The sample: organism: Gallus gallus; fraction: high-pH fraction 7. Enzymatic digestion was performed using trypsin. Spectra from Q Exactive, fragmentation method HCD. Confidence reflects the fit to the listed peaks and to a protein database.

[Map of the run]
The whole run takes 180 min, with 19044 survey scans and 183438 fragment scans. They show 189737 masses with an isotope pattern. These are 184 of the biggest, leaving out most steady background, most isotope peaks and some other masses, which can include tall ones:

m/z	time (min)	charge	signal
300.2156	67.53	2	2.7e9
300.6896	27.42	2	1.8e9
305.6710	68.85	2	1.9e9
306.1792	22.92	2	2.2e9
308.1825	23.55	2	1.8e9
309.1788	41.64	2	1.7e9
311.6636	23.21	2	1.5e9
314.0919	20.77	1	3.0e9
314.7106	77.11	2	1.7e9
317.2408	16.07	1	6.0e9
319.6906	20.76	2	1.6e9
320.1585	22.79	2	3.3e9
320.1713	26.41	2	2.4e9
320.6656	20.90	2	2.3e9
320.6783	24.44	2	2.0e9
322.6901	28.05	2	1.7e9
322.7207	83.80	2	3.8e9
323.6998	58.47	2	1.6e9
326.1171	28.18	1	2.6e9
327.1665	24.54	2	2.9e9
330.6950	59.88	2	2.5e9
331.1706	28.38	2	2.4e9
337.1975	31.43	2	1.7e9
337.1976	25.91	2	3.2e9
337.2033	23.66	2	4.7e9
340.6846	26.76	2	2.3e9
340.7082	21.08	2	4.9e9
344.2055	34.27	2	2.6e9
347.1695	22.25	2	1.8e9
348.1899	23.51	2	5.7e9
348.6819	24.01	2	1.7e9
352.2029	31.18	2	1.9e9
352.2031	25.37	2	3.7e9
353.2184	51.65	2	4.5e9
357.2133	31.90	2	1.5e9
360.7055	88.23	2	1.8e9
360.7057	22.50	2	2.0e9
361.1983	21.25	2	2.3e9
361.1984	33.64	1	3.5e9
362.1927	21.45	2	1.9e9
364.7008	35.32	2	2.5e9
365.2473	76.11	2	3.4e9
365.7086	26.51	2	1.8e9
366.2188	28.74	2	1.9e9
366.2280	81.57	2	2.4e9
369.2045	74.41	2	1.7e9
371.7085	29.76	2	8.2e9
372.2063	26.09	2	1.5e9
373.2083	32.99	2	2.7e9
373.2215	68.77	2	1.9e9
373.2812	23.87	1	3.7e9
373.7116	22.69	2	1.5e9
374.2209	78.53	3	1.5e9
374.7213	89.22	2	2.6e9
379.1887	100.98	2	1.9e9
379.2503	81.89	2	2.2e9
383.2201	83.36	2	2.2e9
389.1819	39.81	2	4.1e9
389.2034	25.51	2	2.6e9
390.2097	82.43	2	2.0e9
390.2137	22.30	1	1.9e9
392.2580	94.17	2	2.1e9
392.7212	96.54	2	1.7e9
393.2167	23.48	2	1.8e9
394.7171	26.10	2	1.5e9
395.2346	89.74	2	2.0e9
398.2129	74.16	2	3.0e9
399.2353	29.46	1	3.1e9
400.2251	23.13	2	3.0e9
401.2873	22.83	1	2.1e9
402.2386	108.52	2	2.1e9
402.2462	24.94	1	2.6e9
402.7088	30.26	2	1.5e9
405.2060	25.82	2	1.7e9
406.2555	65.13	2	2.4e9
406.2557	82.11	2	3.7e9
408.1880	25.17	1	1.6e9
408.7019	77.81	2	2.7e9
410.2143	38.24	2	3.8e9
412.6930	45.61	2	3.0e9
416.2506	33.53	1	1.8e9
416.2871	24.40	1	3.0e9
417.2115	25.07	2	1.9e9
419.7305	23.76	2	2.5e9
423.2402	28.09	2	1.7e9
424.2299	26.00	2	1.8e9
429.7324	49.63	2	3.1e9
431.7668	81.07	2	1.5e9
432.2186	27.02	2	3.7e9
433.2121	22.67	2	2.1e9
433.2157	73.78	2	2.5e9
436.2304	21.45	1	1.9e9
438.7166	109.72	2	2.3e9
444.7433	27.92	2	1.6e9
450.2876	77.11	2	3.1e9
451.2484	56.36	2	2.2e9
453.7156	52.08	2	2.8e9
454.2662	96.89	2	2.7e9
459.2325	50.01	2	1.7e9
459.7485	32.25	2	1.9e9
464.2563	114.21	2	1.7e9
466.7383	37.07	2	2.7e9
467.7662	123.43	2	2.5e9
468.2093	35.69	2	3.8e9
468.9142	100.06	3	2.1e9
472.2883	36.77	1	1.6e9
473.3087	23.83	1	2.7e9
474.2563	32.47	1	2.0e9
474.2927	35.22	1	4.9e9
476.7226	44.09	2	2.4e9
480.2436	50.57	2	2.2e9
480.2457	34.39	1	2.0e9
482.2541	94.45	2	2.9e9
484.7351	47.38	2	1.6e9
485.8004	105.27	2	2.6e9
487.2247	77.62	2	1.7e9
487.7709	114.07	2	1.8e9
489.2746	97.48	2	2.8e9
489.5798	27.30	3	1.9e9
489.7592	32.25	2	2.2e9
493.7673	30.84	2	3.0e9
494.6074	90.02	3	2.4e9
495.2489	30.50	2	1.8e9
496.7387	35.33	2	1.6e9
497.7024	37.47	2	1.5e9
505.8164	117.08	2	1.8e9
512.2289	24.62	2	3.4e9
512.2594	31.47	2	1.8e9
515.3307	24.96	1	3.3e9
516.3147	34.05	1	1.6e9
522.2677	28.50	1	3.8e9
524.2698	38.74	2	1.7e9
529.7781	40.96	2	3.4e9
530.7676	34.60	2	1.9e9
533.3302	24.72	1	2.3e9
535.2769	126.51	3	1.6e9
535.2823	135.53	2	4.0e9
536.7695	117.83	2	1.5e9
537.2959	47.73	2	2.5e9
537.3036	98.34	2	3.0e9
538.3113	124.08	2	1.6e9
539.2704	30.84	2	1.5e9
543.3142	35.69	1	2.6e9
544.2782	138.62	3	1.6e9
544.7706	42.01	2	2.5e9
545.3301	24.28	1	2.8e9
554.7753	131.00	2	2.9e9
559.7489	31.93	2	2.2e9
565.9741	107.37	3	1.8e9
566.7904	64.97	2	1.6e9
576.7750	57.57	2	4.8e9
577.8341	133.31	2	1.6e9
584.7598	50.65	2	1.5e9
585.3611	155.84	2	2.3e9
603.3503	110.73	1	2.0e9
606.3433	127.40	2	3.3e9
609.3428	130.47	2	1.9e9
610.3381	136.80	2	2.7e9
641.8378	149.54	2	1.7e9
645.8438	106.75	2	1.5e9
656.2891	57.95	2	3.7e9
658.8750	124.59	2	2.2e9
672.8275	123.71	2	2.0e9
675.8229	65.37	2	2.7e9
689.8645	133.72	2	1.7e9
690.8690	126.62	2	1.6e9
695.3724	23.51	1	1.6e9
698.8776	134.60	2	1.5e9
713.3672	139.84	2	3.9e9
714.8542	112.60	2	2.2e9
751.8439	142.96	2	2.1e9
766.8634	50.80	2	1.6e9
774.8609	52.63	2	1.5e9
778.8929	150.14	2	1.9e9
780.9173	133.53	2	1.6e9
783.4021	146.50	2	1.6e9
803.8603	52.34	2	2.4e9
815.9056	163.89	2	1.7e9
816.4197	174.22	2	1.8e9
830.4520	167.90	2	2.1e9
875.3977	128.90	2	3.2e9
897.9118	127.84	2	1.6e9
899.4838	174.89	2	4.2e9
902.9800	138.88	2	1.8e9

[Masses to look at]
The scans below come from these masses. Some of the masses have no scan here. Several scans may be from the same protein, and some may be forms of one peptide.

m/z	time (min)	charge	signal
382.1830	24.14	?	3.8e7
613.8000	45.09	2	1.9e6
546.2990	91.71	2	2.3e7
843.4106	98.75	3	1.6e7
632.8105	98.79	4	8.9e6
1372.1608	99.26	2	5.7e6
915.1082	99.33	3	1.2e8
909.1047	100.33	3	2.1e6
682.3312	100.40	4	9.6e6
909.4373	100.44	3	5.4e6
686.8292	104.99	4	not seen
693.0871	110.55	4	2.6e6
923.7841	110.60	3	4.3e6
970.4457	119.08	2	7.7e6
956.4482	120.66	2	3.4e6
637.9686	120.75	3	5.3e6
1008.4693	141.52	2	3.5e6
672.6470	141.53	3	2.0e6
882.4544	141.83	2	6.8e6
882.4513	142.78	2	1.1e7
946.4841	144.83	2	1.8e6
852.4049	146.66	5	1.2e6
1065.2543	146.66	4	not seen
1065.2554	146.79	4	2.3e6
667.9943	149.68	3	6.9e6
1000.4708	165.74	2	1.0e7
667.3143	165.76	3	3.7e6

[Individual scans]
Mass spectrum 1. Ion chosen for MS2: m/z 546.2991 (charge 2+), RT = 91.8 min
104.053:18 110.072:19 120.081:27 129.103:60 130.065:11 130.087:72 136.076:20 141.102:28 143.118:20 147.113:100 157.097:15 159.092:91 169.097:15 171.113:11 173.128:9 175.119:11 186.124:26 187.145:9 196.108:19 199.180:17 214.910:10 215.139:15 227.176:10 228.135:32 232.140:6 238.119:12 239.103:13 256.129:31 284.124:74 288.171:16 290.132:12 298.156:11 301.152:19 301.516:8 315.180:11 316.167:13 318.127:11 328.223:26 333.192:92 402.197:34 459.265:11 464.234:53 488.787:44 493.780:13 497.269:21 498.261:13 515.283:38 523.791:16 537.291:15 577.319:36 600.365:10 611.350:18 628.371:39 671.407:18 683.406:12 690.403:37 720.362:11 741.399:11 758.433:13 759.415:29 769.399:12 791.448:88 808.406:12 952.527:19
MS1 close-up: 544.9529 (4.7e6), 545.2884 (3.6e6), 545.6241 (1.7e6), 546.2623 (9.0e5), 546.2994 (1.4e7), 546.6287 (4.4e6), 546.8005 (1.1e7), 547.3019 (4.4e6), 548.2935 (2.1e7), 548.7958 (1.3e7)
Putative peptide: DK[Carbamidomethyl]TIIMWK [70%]; else [Carbamidomethyl]-DKTIIMWK [5%]
The doubt is over which residue is modified.
Protein: Small ribosomal subunit protein RACK1 (RACK1, P63247) (or a close relative), if the peptide is right
Fragment matches (best match):
immonium M 104.053
y1-H2O 129.103
y1-NH3 130.087
y1 147.113
immonium W 159.092
internal-TI-CO 187.145
internal-II-CO 199.180
internal-TI 215.139
internal-II 227.176
b2-NH3 284.124
internal-MW-CO 290.132
b2 301.152
y2-H2O 315.180
y2-NH3 316.167
internal-MW 318.127
internal-TII 328.223
y2 333.192
b3 402.197
internal-TIIM 459.265
y3 464.234
y7++ 488.787
b4-H2O 497.269
b4-NH3 498.261
b4 515.283
precursor-H2O++ 537.291
y4 577.319
b5-NH3 611.350
b5 628.371
y5 690.403
b6-H2O 741.399
b6 759.415
y6 791.448

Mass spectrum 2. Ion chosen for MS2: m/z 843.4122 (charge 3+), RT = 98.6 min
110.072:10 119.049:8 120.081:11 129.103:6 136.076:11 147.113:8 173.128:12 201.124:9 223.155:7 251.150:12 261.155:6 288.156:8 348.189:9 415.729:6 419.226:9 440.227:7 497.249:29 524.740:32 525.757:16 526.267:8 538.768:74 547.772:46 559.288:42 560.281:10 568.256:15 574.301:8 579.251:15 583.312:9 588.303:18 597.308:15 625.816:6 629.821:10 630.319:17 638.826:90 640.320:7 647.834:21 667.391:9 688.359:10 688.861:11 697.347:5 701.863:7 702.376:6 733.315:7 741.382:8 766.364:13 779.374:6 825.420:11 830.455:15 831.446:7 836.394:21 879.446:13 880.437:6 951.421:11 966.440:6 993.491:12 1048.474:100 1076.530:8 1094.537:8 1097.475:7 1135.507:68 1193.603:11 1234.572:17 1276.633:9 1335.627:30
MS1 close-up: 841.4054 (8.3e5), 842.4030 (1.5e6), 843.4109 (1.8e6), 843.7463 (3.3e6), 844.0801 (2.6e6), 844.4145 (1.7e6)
Putative peptide: HIGHTGYLNTVTVSPDGSLC[Carbamidomethyl]ASGGK [99%]
Protein: Small ribosomal subunit protein RACK1 (RACK1, P63247) (or a close relative)
Fragment matches:
immonium H 110.072
y1-H2O 129.103
immonium Y 136.076
y1 147.113
internal-TV-CO 173.128
internal-TV 201.124
a2 223.155
b2 251.150
y3 261.155
internal-TVS 288.156
y4 348.189
y5 419.226
b8++ 440.227
b9++ 497.249
y11++ 524.740
b10-H2O++ 538.768
b10++ 547.772
y12++ 568.256
y6 579.251
b11-H2O++ 588.303
b11++ 597.308
b12-H2O++ 638.826
b12++ 647.834
b13-H2O++ 688.359
b13-H2O++ isotope 688.861
b7 766.364
y8 779.374
y9 836.394
b8 879.446
y10 951.421
b9 993.491
y11 1048.474
b10-H2O 1076.530
b10 1094.537
y12 1135.507
b11 1193.603
y13 1234.572
b12-H2O 1276.633
y14 1335.627

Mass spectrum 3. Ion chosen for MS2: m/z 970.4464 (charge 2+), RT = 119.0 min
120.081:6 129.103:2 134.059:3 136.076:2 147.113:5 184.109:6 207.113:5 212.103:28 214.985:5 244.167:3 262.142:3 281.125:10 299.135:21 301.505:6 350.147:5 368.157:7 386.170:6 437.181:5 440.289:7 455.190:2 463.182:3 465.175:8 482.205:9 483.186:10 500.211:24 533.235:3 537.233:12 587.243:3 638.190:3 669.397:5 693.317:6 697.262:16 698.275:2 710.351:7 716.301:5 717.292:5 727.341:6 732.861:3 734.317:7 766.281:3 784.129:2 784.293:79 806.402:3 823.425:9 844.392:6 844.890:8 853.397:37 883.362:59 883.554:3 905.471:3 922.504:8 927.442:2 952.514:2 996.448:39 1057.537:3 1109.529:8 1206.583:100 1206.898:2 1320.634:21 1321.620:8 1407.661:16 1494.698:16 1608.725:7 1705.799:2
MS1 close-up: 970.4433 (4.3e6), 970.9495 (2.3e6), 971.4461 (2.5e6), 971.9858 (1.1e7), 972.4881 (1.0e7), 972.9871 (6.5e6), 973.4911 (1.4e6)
Putative peptide: FSPNSSNPIIVSC[Carbamidomethyl]GW[Dioxidation]DK [90%]
Protein: Small ribosomal subunit protein RACK1 (RACK1, P63247) (or a close relative)
Fragment matches:
immonium F 120.081
y1-H2O 129.103
y1 147.113
internal-PN-CO 184.109
a2 207.113
internal-PN 212.103
y2 262.142
internal-SPN-H2O 281.125
internal-SPN 299.135
internal-SPNS 386.170
y3-NH3 463.182
internal-PNSSN 500.211
b5 533.235
y4 537.233
y5 697.262
b7-H2O 716.301
b7-NH3 717.292
b7 734.317
y6-H2O 766.281
y6 784.293
y15-H2O++ 844.392
y15-NH3++ 844.890
y15++ 853.397
y7 883.362
y8 996.448
b10 1057.537
y9 1109.529
y10 1206.583
y11 1320.634
y12 1407.661
y13 1494.698
y14 1608.725
y15 1705.799

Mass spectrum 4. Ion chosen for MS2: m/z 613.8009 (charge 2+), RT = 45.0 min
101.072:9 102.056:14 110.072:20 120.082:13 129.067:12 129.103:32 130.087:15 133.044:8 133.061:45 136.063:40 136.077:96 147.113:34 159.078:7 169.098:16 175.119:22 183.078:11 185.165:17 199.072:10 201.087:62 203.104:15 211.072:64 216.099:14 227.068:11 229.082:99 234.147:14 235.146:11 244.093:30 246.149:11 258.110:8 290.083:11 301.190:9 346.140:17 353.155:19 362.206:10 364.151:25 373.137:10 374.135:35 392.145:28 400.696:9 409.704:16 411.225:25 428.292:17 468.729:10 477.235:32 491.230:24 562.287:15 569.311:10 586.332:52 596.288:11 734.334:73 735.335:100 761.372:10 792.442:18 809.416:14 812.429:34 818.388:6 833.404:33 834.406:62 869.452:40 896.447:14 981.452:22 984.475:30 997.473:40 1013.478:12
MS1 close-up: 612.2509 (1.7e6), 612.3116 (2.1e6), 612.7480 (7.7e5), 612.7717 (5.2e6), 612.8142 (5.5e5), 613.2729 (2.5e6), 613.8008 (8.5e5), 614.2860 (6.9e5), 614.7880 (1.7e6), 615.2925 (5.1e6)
Putative peptide: TNHIGHTGYLN [60%]
Protein: Small ribosomal subunit protein RACK1 (RACK1, P63247) (or a close relative), if the peptide is right
Fragment matches:
immonium H 110.072
y1 133.061
immonium Y 136.077
b2-NH3 199.072
b2 216.099
y2 246.149
b3 353.155
b8-H2O++ 400.696
b8++ 409.704
b9++ 491.230
b7 761.372
b8 818.388
b9 981.452

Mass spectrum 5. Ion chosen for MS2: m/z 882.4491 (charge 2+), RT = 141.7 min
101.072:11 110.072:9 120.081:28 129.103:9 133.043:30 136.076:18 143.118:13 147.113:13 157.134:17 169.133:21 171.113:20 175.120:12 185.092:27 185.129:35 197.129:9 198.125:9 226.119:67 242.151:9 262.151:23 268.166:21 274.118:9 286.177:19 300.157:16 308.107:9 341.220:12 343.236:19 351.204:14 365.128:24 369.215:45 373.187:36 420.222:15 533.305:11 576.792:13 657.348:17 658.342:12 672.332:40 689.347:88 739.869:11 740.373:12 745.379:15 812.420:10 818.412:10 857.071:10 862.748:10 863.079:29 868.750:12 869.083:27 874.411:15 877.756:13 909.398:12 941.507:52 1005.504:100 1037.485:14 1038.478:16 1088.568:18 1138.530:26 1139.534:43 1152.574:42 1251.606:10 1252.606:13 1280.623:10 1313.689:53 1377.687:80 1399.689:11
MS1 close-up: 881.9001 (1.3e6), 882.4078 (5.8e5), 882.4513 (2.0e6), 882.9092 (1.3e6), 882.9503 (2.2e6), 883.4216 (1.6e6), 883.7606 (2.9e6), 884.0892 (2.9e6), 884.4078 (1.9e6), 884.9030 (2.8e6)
Putative peptide: IATTPQFPDM[Oxidation]ILSASR [99%]
Protein: Small ribosomal subunit protein RACK1 (RACK1, P63247) (or a close relative)
Fragment matches:
immonium Q 101.072
immonium F 120.081
a2 157.134
y1 175.120
b2 185.129
y2 262.151
b3-H2O 268.166
b3 286.177
internal-TTP 300.157
b4-H2O 369.215
internal-PQF 373.187
y4 420.222
y5 533.305
y10++ 576.792
y12-CH4SO++ 657.348
y12++ 689.347
y13++ 739.869
y13++ isotope 740.373
y9-CH4SO 941.507
y9 1005.504
y10-CH4SO 1088.568
y10 1152.574
y11 1280.623
y12-CH4SO 1313.689
y12 1377.687

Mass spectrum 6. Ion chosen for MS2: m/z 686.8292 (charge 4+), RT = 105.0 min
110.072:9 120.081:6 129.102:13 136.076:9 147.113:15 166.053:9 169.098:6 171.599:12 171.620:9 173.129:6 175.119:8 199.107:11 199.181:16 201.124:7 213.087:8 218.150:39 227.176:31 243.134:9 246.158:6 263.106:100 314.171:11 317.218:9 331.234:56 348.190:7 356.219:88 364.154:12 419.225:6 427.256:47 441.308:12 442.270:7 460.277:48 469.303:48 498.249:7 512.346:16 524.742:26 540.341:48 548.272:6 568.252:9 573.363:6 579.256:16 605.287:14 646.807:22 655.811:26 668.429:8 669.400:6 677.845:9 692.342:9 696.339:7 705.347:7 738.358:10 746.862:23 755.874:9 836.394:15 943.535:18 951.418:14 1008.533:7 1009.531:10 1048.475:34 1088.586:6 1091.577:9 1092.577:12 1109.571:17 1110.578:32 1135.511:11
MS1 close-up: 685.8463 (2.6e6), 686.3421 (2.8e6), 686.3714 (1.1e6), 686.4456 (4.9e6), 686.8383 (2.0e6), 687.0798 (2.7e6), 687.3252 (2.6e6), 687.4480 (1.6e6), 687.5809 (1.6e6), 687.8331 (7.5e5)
Compared with scan 2, this peptide measures about 216.07 Da heavier. Shared peaks include scan 2's y5, y6, y9, y10, y11, y11++, y12 and y12++. Shifted by that mass, divided by the ion's charge: scan 2's b8++ to 548.272 (b10++ here), b9++ to 605.287 (b11++ here), b10++ to 655.811 (b12++ here), b11++ to 705.347 (b13++ here), b12++ to 755.874 (b14++ here).
Putative peptide: TN[Deamidated]HIGHTGYLNTVTVSPDGSLC[Carbamidomethyl]ASGGK [60%]; else TNHIGHTGYLN[Deamidated]TVTVSPDGSLC[Carbamidomethyl]ASGGK [25%]
The doubt is over which residue is modified.
Protein: Small ribosomal subunit protein RACK1 (RACK1, P63247) (or a close relative)
Fragment matches (best match):
immonium H 110.072
y1-H2O 129.102
immonium Y 136.076
y1 147.113
y4 348.190
y5 419.225
y11++ 524.742
b10++ 548.272
y12++ 568.252
y6 579.256
b11++ 605.287
b12-H2O++ 646.807
b12++ 655.811
y7 692.342
b13-H2O++ 696.339
b13++ 705.347
b14-H2O++ 746.862
b14++ 755.874
y9 836.394
y10 951.418
y11 1048.475
y12 1135.511

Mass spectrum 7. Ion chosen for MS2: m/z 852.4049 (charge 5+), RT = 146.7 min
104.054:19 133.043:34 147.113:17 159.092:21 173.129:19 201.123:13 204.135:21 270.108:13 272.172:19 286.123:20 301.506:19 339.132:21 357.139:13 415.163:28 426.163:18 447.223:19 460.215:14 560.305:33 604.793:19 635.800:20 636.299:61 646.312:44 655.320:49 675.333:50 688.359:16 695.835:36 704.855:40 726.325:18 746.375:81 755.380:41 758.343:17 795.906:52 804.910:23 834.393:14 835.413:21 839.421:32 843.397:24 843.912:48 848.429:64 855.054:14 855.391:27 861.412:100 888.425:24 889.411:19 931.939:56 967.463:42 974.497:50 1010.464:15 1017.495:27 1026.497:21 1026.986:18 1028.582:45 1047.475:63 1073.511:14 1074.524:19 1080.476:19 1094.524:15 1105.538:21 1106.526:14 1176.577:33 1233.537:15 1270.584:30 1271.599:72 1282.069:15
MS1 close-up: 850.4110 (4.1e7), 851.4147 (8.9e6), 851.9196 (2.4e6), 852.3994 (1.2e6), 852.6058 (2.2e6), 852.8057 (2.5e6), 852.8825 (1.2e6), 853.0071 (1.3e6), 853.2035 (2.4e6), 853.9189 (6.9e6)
Putative peptide: TNHIGHTGYLNTVTVSPDGSLC[Carbamidomethyl]ASGGK[Carbamidomethyl]DGQAMLWDLNEGK [65%]
Protein: Small ribosomal subunit protein RACK1 (RACK1, P63247) (or a close relative), if the peptide is right
Fragment matches:
immonium M 104.054
immonium C(cam) 133.043
y1 147.113
immonium W 159.092
internal-TV-CO 173.129
internal-TV 201.123
y2 204.135
internal-PDG 270.108
internal-SPDG 357.139
y4 447.223
y5 560.305
b11++ 604.793
b12-H2O++ 646.312
b12++ 655.320
y6 675.333
b13++ 704.855
b14-H2O++ 746.375
b14++ 755.380
b15-H2O++ 795.906
b15++ 804.910
b16-H2O++ 839.421
y7-H2O 843.397
b16++ 848.429
y24+++ 855.054
y24+++ isotope 855.391
y7 861.412
y16++ 888.425
y17++ 931.939
y18++ 967.463
y8 974.497
y29+++ 1017.495
b20++ 1026.497
y19++ 1047.475
b21-NH3++ 1074.524
b10 1094.524
y9 1105.538
y10 1176.577
b25++ 1270.584
y24++ 1282.069

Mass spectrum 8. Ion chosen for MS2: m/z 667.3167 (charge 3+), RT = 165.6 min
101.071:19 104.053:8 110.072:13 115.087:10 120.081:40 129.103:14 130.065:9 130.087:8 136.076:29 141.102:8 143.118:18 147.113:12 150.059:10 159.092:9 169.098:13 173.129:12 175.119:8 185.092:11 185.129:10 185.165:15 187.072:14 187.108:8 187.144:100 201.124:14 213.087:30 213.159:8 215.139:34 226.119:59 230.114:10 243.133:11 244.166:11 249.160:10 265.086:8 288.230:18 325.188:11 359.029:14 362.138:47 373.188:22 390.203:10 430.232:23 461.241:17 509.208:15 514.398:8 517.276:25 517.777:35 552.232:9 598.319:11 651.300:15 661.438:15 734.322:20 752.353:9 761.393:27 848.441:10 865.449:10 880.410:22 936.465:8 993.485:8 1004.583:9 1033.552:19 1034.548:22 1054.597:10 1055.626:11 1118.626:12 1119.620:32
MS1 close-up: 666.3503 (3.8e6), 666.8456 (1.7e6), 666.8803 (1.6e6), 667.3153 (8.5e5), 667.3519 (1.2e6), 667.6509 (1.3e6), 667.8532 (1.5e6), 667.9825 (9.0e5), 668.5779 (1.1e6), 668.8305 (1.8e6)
Putative peptide: GHNGWVTQIATTPQFPDM [99%]
Protein: Small ribosomal subunit protein RACK1 (RACK1, P63247)
Fragment matches:
immonium Q 101.071
immonium M 104.053
immonium H 110.072
immonium F 120.081
y1 150.059
immonium W 159.092
y2 265.086
y3 362.138
internal-PQF 373.188
y4 509.208
b5 552.232
b6 651.300
y6 734.322
b7 752.353
b8 880.410
b9 993.485

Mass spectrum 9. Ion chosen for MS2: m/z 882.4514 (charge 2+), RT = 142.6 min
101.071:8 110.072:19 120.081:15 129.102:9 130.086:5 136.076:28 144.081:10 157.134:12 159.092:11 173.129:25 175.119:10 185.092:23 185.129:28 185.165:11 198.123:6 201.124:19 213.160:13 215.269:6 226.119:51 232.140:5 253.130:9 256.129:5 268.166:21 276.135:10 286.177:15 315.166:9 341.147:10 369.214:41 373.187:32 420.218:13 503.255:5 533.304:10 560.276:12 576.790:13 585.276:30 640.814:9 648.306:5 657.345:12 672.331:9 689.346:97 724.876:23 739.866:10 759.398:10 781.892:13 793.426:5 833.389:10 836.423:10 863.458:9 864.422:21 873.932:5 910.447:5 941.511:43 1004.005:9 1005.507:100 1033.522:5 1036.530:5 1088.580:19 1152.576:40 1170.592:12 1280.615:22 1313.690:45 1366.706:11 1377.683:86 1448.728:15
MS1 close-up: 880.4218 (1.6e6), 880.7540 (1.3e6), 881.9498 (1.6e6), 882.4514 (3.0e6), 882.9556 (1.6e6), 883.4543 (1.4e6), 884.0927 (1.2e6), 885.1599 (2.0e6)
The same precursor as scan 5. The peaks in common include scan 5's y5, y9, y10, y10++, y11, y12, y12++ and y13++.
Putative peptide: IATTPQFPDM[Oxidation]ILSASR [99%]
Protein: Small ribosomal subunit protein RACK1 (RACK1, P63247) (or a close relative)
Fragment matches:
immonium Q 101.071
immonium F 120.081
a2 157.134
internal-LS-CO 173.129
y1 175.119
b2 185.129
internal-PQ-CO 198.123
internal-LS 201.124
internal-PQ 226.119
b3-H2O 268.166
internal-QF 276.135
b3 286.177
b4-H2O 369.214
internal-PQF 373.187
y4 420.218
y9++ 503.255
y5 533.304
y10++ 576.790
y11++ 640.814
y12-CH4SO++ 657.345
y12++ 689.346
y13++ 739.866
b7 759.398
y14-NH3++ 781.892
y7 793.426
precursor-NH3++ 873.932
y9-CH4SO 941.511
y9 1005.507
y10-CH4SO 1088.580
y10 1152.576
y11 1280.615
y12-CH4SO 1313.690
y12 1377.683

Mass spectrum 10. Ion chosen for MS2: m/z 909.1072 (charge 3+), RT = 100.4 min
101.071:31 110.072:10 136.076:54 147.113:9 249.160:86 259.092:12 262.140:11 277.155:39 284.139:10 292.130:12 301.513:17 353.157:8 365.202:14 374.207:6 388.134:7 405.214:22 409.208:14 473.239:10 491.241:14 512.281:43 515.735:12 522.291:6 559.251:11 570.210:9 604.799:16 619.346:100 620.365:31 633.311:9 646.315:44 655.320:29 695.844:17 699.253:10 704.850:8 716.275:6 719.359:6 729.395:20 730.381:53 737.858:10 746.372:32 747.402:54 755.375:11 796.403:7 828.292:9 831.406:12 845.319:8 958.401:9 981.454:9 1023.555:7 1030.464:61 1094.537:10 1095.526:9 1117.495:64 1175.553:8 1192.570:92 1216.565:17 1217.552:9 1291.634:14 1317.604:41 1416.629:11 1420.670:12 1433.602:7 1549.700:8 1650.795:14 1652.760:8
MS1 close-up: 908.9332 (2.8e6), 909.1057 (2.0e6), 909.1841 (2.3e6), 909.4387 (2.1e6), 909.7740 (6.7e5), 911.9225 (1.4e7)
Putative peptide: TNHIGHTGYLNTVTVSPD[Dehydrated]GSLC[Carbamidomethyl]ASGGK [20%]; else TNHIGHTGYLNTVTVSPDGS[Dehydrated]LC[Carbamidomethyl]ASGGK [10%]; else TNHIGHTGYLNTVTVSPDGSLC[Carbamidomethyl]AS[Dehydrated]GGK [10%]
The doubt is over which residue is modified.
Protein: Small ribosomal subunit protein RACK1 (RACK1, P63247) (or a close relative), if the peptide is right
Fragment matches (best match):
immonium H 110.072
immonium Y 136.076
y1 147.113
b3 353.157
y11++ 515.735
y12++ 559.251
b11++ 604.799
b12-H2O++ 646.315
b12++ 655.320
b13-H2O++ 695.844
b13++ 704.850
b14-H2O++ 746.372
b14++ 755.375
b15-NH3++ 796.403
b9 981.454
y11 1030.464
b10 1094.537
y12 1117.495
y13 1216.565
y14 1317.604

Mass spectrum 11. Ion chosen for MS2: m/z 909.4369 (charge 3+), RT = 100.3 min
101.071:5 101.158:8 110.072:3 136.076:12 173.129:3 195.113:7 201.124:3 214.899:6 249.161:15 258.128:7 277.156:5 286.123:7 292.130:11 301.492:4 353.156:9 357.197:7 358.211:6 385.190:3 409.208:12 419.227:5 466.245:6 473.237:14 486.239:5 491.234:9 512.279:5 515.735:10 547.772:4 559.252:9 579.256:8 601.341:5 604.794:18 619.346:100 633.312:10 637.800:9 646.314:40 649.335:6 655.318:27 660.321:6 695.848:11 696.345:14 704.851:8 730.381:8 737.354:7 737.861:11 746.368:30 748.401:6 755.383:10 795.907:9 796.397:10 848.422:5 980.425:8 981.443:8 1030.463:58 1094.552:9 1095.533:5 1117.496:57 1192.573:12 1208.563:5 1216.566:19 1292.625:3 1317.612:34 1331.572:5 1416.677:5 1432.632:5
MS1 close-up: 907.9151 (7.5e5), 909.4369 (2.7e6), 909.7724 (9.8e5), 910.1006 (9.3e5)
Putative peptide: unassigned

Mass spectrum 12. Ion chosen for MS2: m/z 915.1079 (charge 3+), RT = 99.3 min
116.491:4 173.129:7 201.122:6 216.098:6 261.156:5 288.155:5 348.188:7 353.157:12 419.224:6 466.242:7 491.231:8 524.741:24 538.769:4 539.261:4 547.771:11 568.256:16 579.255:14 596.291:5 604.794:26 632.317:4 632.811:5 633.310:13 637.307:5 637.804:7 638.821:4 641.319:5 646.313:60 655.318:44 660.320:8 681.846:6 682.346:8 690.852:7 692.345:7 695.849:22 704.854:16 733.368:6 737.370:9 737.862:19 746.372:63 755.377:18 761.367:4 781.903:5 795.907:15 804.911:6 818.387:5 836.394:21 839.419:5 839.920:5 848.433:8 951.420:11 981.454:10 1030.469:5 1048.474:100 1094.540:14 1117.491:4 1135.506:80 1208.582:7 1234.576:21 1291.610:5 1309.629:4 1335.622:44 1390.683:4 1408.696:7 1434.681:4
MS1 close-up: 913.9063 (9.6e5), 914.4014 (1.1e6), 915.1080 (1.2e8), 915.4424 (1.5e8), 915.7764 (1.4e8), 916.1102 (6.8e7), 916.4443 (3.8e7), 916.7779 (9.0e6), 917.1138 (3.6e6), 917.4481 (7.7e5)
Compared with scan 2, this peptide measures about 215.09 Da heavier. The peaks in common include scan 2's y9, y10, y11, y11++, y12, y12++, y13 and y14. Shifted by that mass, divided by the ion's charge: that scan's b2 to 466.242 (b4 here), b7 to 981.454 (b9 here), b8 to 1094.540 (b10 here), b8++ to 547.771 (b10++ here), b9 to 1208.582 (b11 here).
Putative peptide: TNHIGHTGYLNTVTVSPDGSLC[Carbamidomethyl]ASGGK [99%]
Protein: Small ribosomal subunit protein RACK1 (RACK1, P63247) (or a close relative)
Fragment matches:
internal-TV-CO 173.129
internal-TV 201.122
b2 216.098
y3 261.156
internal-TVS 288.155
y4 348.188
b3 353.157
y5 419.224
b4 466.242
b9++ 491.231
y11++ 524.741
b10-H2O++ 538.769
b10-NH3++ 539.261
b10++ 547.771
y12++ 568.256
y6 579.255
b11++ 604.794
b12-H2O++ 646.313
b12++ 655.318
b6 660.320
y7 692.345
b13-H2O++ 695.849
b13++ 704.854
b14-H2O++ 746.372
b14++ 755.377
b7 761.367
b15-H2O++ 795.907
b15++ 804.911
b8 818.387
y9 836.394
b16-H2O++ 839.419
b16-NH3++ 839.920
b16++ 848.433
y10 951.420
b9 981.454
y11-H2O 1030.469
y11 1048.474
b10 1094.540
y12-H2O 1117.491
y12 1135.506
b11 1208.582
y13 1234.576
b12-H2O 1291.610
b12 1309.629
y14 1335.622
b13-H2O 1390.683
b13 1408.696
y15 1434.681

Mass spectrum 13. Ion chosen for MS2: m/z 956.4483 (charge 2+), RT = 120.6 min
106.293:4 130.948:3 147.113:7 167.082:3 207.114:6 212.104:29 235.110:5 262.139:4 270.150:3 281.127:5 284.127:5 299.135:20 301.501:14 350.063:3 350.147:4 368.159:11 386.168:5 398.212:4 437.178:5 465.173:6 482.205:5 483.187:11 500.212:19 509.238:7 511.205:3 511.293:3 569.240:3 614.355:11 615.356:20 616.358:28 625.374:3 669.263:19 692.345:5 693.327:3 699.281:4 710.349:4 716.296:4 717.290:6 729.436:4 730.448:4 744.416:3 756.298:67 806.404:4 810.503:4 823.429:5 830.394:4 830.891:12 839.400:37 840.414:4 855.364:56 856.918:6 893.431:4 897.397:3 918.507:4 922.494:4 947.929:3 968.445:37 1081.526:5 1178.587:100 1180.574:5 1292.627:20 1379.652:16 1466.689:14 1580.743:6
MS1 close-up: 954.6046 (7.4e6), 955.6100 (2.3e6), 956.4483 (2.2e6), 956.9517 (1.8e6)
Relative to scan 3, the neutral mass is about 28.00 Da lighter. Recurring here: that scan's y1 and y2. Shifted by that mass: that scan's y4 to 509.238, y5 to 669.263, y6 to 756.298, y7 to 855.364, y8 to 968.445.
Putative peptide: FSPNSSNPIIVSC[Carbamidomethyl]GW[Trp->Kynurenin]DK [90%]
Protein: Small ribosomal subunit protein RACK1 (RACK1, P63247) (or a close relative)
Fragment matches:
y1 147.113
a2 207.114
internal-PN 212.104
b2 235.110
y2 262.139
internal-SPN 299.135
internal-SPNS 386.168
internal-PNSSN 500.212
y4 509.238
y5 669.263
b7-H2O 716.296
b7-NH3 717.290
y6 756.298
y15-H2O++ 830.394
y15-NH3++ 830.891
y15++ 839.400
y7 855.364
precursor-NH3++ 947.929
y8 968.445
y9 1081.526
y10 1178.587
y11 1292.627
y12 1379.652
y13 1466.689
y14 1580.743

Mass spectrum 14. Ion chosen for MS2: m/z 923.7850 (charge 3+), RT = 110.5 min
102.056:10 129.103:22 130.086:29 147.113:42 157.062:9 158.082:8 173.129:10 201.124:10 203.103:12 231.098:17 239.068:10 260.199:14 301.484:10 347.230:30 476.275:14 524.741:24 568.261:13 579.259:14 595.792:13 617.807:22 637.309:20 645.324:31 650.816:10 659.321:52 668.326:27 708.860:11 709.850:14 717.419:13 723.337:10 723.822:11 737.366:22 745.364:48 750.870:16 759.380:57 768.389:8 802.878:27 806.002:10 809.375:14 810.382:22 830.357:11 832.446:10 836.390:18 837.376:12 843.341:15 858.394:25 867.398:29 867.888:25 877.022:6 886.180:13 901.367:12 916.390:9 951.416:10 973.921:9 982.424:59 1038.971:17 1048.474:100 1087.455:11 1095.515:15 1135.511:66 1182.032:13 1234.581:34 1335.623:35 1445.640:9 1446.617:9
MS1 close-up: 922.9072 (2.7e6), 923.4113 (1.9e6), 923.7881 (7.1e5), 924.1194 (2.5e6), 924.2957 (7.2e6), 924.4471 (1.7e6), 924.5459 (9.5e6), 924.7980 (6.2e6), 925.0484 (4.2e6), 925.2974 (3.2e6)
Putative peptide: unidentified

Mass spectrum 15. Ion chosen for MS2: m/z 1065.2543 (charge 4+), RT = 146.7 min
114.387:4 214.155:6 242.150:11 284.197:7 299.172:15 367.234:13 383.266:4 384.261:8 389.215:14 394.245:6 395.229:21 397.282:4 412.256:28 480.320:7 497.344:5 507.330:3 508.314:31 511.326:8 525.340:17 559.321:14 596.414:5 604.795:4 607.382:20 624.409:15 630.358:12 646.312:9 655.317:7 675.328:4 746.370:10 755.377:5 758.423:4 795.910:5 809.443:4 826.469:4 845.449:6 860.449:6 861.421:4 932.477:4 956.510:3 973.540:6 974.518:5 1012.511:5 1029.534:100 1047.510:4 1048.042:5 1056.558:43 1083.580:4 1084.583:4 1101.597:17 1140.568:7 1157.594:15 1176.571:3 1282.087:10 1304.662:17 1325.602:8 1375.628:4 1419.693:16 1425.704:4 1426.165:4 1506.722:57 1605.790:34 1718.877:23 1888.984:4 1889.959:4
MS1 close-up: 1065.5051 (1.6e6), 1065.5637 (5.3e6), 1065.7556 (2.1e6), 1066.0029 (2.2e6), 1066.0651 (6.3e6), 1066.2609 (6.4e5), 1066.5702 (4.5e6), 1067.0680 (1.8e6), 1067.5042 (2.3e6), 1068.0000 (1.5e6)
Putative peptide: TNHIGHTGYLNTVTVSPDGSLC[Carbamidomethyl]ASGGK[Carbamidomethyl]DGQAMLWDLNEGK [30%]
Protein: Small ribosomal subunit protein RACK1 (RACK1, P63247) (or a close relative), if the peptide is right
Fragment matches:
b11++ 604.795
b12-H2O++ 646.312
b12++ 655.317
y6 675.328
b14-H2O++ 746.370
b14++ 755.377
b15-H2O++ 795.910
y7 861.421
y10 1176.571
y24++ 1282.087
y25++ 1325.602

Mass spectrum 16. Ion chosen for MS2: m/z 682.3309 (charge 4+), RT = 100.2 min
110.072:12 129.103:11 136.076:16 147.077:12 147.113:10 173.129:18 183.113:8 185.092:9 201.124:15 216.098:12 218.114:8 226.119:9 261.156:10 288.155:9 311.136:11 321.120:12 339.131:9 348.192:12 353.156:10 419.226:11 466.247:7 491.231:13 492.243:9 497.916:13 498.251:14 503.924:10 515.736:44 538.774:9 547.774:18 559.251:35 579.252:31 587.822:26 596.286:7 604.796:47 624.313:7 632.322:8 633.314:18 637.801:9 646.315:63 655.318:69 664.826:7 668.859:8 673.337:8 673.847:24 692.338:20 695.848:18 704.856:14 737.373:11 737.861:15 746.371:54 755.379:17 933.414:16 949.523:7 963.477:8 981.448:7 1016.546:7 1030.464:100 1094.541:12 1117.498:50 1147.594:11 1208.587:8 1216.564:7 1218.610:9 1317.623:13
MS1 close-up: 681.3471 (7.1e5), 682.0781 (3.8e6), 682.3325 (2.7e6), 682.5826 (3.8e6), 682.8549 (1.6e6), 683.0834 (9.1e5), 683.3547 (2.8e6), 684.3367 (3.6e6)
Putative peptide: no peptide assigned

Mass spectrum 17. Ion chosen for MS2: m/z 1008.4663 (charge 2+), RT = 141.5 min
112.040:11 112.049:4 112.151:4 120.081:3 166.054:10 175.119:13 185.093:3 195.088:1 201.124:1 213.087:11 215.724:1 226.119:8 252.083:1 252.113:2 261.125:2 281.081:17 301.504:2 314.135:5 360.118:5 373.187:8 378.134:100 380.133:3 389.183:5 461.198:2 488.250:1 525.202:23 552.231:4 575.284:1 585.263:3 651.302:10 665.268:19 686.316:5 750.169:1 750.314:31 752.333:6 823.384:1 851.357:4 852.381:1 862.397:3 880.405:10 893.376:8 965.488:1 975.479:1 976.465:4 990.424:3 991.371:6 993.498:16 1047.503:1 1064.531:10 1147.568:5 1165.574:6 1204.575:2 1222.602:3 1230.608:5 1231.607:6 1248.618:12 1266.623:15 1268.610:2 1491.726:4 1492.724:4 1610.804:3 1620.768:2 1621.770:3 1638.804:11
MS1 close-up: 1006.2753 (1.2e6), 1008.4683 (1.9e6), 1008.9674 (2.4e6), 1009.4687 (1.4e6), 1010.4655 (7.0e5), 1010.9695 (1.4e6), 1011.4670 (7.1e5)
Against scan 8, the neutral mass is about 15.99 Da heavier. Recurring here: scan 8's b5, b6, b8 and b9. Moved by the same mass: that scan's y1 to 166.054, y2 to 281.081, y3 to 378.134, y4 to 525.202, y6 to 750.314.
Putative peptide: GHNGWVTQIATTPQFPDM[Oxidation] [99%]
Protein: Small ribosomal subunit protein RACK1 (RACK1, P63247)
Fragment matches:
immonium F 120.081
y1 166.054
internal-PD-CO 185.093
b2 195.088
internal-VT 201.124
internal-PD 213.087
internal-PQ 226.119
y2 281.081
y3-CH4SO 314.135
y3-H2O 360.118
internal-PQF 373.187
y3 378.134
b9-H2O++ 488.250
y4 525.202
b5 552.231
internal-PQFPD 585.263
b6 651.302
y6-CH4SO 686.316
y6 750.314
y7 851.357
b8-H2O 862.397
b8 880.405
b9-H2O 975.479
b9-NH3 976.465
b9 993.498
b10-NH3 1047.503
b10 1064.531
b11-H2O 1147.568
b11 1165.574
b12-H2O 1248.618
b12 1266.623
b14 1491.726
b14 isotope 1492.724
a15 1610.804
b15-NH3 1621.770
b15 1638.804

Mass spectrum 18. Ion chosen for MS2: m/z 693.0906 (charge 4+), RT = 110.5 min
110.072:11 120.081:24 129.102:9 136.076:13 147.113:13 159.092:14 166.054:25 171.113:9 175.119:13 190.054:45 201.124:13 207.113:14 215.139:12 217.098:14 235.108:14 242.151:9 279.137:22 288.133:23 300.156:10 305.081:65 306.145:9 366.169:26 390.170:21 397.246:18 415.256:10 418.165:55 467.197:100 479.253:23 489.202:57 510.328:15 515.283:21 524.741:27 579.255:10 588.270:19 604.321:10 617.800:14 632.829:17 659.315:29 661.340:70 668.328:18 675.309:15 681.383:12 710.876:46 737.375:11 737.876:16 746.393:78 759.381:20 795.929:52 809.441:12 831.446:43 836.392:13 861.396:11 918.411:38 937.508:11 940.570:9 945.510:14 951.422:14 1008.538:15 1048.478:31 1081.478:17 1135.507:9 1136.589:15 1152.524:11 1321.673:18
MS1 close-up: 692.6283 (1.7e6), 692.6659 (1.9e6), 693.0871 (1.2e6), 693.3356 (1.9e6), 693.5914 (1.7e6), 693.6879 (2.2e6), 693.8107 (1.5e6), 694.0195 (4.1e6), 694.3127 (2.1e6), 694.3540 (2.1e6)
Putative peptide: no confident match

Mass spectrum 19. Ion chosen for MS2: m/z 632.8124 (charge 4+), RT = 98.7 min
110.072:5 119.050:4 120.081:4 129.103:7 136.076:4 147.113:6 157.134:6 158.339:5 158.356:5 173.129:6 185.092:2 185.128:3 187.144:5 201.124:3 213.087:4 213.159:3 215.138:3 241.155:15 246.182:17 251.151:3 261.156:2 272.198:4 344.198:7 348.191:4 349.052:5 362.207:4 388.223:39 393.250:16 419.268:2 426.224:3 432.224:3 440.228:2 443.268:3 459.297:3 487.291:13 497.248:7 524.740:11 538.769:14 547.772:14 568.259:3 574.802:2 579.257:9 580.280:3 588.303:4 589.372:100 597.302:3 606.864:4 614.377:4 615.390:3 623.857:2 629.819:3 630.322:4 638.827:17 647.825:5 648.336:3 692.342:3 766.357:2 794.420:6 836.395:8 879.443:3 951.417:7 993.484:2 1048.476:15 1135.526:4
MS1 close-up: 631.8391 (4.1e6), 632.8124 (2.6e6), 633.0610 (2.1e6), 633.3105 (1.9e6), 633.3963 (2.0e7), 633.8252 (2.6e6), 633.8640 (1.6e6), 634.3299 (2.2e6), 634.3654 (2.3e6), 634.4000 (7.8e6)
The same neutral mass as scan 2, in a different charge state and at about the same time. Shared peaks include that scan's y4, y6, y9, y10, y11, y11++, y12 and y12++.
Putative peptide: HIGHTGYLNTVTVSPDGSLC[Carbamidomethyl]ASGGK [99%]
Protein: Small ribosomal subunit protein RACK1 (RACK1, P63247) (or a close relative)
Fragment matches:
immonium H 110.072
y1-H2O 129.103
immonium Y 136.076
y1 147.113
b2 251.151
y3 261.156
y4 348.191
b12+++ 432.224
b8++ 440.228
b9++ 497.248
y11++ 524.740
b10-H2O++ 538.769
b10++ 547.772
y12++ 568.259
y6 579.257
b11-H2O++ 588.303
b11++ 597.302
b12-H2O++ 638.827
b12++ 647.825
y7 692.342
b7 766.357
y9 836.395
b8 879.443
y10 951.417
b9 993.484
y11 1048.476
y12 1135.526

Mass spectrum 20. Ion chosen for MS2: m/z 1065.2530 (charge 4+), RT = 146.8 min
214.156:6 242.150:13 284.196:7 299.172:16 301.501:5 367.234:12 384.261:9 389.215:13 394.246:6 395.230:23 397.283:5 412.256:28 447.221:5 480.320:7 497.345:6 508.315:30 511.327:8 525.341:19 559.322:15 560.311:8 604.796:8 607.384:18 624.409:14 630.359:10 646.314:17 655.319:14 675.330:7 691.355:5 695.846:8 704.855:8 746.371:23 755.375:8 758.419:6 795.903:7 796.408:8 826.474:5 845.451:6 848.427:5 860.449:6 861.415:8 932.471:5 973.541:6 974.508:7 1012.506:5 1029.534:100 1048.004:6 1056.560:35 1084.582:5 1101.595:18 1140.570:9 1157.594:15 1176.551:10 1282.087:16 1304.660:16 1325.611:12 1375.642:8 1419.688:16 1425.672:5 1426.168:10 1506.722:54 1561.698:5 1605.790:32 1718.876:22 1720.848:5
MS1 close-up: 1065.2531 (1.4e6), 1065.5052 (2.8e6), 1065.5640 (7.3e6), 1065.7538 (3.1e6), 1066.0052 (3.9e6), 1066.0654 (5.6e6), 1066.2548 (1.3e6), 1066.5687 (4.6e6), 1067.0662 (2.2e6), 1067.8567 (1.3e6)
Putative peptide: TNHIGHTGYLNTVTVSPDGSLC[Carbamidomethyl]ASGGK[Carbamidomethyl]DGQAMLWDLNEGK [30%]
Protein: Small ribosomal subunit protein RACK1 (RACK1, P63247) (or a close relative), if the peptide is right
Fragment matches:
y4 447.221
y5 560.311
b11++ 604.796
b12-H2O++ 646.314
b12++ 655.319
y6 675.330
b13-H2O++ 695.846
b13++ 704.855
b14-H2O++ 746.371
b14++ 755.375
b15-H2O++ 795.903
b15-NH3++ 796.408
b16++ 848.427
y7 861.415
y8 974.508
y24++ 1282.087
y25++ 1325.611
y27++ 1425.672
y27++ isotope 1426.168

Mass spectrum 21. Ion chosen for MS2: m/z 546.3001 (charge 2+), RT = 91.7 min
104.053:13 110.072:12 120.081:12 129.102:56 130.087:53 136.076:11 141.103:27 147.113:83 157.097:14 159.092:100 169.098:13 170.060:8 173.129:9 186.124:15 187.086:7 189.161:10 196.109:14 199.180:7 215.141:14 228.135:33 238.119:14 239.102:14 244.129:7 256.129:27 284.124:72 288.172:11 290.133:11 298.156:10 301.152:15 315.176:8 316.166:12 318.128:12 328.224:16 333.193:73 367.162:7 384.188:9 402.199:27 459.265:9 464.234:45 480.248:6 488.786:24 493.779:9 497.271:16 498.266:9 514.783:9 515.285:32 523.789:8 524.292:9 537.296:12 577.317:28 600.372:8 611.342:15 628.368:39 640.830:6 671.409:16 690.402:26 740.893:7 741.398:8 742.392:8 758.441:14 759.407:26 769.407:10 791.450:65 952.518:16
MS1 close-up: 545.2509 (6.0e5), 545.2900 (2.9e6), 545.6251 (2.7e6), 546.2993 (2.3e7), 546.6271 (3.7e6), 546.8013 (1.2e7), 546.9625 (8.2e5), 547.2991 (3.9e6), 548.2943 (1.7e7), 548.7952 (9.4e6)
Putative peptide: DK[Carbamidomethyl]TIIMWK [70%]
Protein: Small ribosomal subunit protein RACK1 (RACK1, P63247) (or a close relative), if the peptide is right
Fragment matches:
immonium M 104.053
y1-H2O 129.102
y1-NH3 130.087
y1 147.113
immonium W 159.092
internal-TI 215.141
b2-NH3 284.124
internal-MW-CO 290.133
b2 301.152
y2-NH3 316.166
internal-MW 318.128
internal-TII 328.224
y2 333.193
b3-H2O 384.188
b3 402.199
internal-TIIM 459.265
y3 464.234
y7++ 488.786
b4-H2O 497.271
b4 515.285
precursor-H2O++ 537.296
y4 577.317
a5 600.372
b5-NH3 611.342
b5 628.368
y5 690.402
b6-H2O 741.398
b6 759.407
y6 791.450

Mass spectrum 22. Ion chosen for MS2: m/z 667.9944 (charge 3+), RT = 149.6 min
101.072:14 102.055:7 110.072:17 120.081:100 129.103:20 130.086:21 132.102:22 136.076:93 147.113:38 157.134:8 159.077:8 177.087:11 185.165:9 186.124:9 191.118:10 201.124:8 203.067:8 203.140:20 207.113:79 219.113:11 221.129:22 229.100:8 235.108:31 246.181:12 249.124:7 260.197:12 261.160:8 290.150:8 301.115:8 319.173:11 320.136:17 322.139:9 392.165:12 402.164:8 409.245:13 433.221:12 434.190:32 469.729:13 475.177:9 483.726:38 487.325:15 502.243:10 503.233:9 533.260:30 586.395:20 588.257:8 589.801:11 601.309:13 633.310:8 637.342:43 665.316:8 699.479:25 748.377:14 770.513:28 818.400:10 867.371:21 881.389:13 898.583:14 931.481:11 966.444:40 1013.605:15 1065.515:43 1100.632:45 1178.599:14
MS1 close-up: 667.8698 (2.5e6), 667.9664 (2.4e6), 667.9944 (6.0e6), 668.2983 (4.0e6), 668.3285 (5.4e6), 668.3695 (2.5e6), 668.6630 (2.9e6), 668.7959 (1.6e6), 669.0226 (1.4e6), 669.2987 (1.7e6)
Putative peptide: GHSHFVSDVVISSDGQFAL [90%]
Protein: Small ribosomal subunit protein RACK1 (RACK1, P63247) (or a close relative)
Fragment matches:
immonium Q 101.072
immonium H 110.072
immonium F 120.081
y1 132.102
y2 203.140
internal-DGQ 301.115
b8++ 434.190
b9++ 483.726
b10++ 533.260
b11++ 589.801
b12++ 633.310
b6 665.316
b8 867.371
b9 966.444
b10 1065.515
b11 1178.599

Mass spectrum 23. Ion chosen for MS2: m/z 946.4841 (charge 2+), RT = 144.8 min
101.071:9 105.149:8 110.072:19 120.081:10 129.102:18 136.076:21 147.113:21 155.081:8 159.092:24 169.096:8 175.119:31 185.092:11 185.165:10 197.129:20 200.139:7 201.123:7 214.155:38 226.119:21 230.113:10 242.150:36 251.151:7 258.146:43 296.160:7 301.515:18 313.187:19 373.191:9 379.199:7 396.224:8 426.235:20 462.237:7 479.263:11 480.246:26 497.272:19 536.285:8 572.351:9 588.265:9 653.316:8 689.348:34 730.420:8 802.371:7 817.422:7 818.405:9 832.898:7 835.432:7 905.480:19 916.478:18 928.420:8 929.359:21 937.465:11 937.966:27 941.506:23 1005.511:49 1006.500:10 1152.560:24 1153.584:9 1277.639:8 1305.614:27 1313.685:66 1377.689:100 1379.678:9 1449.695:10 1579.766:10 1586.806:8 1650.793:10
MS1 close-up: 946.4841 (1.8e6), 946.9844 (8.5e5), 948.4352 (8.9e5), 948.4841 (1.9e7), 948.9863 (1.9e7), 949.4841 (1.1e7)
Against scan 9, this peptide measures about 128.07 Da heavier. Shared peaks include that scan's y1, y9, y10, y12 and y12++. Moved by the same mass: scan 9's b2 to 313.187 (b3 here).
Putative peptide: QIATTPQFPDM[Oxidation]ILSASR [80%]
Protein: Small ribosomal subunit protein RACK1 (RACK1, P63247) (or a close relative), if the peptide is right
Fragment matches:
a1 101.071
immonium F 120.081
y1 175.119
a2 214.155
b2 242.150
b3-NH3 296.160
b3 313.187
b4-H2O 396.224
b5-H2O 497.272
y12++ 689.348
precursor-H2O++ 937.465
precursor-NH3++ 937.966
y9-CH4SO 941.506
y9 1005.511
y10 1152.560
y12-CH4SO 1313.685
y12 1377.689
y14 1579.766
y15 1650.793

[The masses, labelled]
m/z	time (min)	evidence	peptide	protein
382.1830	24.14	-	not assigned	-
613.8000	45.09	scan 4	TNHIGHTGYLN (uncertain)	RACK1 (or a close relative), if the peptide is right
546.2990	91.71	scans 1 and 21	DK[Carbamidomethyl]TIIMWK (uncertain)	RACK1 (or a close relative), if the peptide is right
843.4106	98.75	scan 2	HIGHTGYLNTVTVSPDGSLC[Carbamidomethyl]ASGGK	RACK1 (or a close relative)
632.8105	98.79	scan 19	HIGHTGYLNTVTVSPDGSLC[Carbamidomethyl]ASGGK	RACK1 (or a close relative)
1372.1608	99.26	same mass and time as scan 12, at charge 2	TNHIGHTGYLNTVTVSPDGSLC[Carbamidomethyl]ASGGK	RACK1 (or a close relative)
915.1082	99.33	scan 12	TNHIGHTGYLNTVTVSPDGSLC[Carbamidomethyl]ASGGK	RACK1 (or a close relative)
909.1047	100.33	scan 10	TNHIGHTGYLNTVTVSPD[Dehydrated]GSLC[Carbamidomethyl]ASGGK (only a guess)	RACK1 (or a close relative), if the peptide is right
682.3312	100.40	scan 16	not assigned	-
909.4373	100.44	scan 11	not assigned	-
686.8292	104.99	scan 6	TN[Deamidated]HIGHTGYLNTVTVSPDGSLC[Carbamidomethyl]ASGGK (site uncertain)	RACK1 (or a close relative)
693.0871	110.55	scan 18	not assigned	-
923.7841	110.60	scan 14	not assigned	-
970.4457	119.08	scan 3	FSPNSSNPIIVSC[Carbamidomethyl]GW[Dioxidation]DK	RACK1 (or a close relative)
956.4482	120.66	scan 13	FSPNSSNPIIVSC[Carbamidomethyl]GW[Trp->Kynurenin]DK	RACK1 (or a close relative)
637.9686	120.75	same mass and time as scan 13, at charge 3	FSPNSSNPIIVSC[Carbamidomethyl]GW[Trp->Kynurenin]DK	RACK1 (or a close relative)
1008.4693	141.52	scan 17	GHNGWVTQIATTPQFPDM[Oxidation]	RACK1
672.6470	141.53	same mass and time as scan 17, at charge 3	GHNGWVTQIATTPQFPDM[Oxidation]	RACK1
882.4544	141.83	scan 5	IATTPQFPDM[Oxidation]ILSASR	RACK1 (or a close relative)
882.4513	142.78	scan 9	IATTPQFPDM[Oxidation]ILSASR	RACK1 (or a close relative)
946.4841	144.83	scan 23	QIATTPQFPDM[Oxidation]ILSASR (uncertain)	RACK1 (or a close relative), if the peptide is right
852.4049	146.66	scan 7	TNHIGHTGYLNTVTVSPDGSLC[Carbamidomethyl]ASGGK[Carbamidomethyl]DGQAMLWDLNEGK (uncertain)	RACK1 (or a close relative), if the peptide is right
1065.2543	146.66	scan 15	TNHIGHTGYLNTVTVSPDGSLC[Carbamidomethyl]ASGGK[Carbamidomethyl]DGQAMLWDLNEGK (only a guess)	RACK1 (or a close relative), if the peptide is right
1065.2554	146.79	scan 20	TNHIGHTGYLNTVTVSPDGSLC[Carbamidomethyl]ASGGK[Carbamidomethyl]DGQAMLWDLNEGK (only a guess)	RACK1 (or a close relative), if the peptide is right
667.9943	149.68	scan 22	GHSHFVSDVVISSDGQFAL	RACK1 (or a close relative)
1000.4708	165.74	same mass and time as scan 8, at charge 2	GHNGWVTQIATTPQFPDM	RACK1
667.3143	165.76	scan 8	GHNGWVTQIATTPQFPDM	RACK1

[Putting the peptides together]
- Scans 2, 3, 5, 6, 8, 9, 12, 13, 17, 19 and 22: 6 peptides of Small ribosomal subunit protein RACK1 (RACK1, P63247). These scans cover residues 13-36, 61-79, 156-172 and 186-212 of its 317 residues. 5 of the peptides could also come from a close relative. Scans 1, 4, 7, 10, 15, 20, 21 and 23 may belong here too.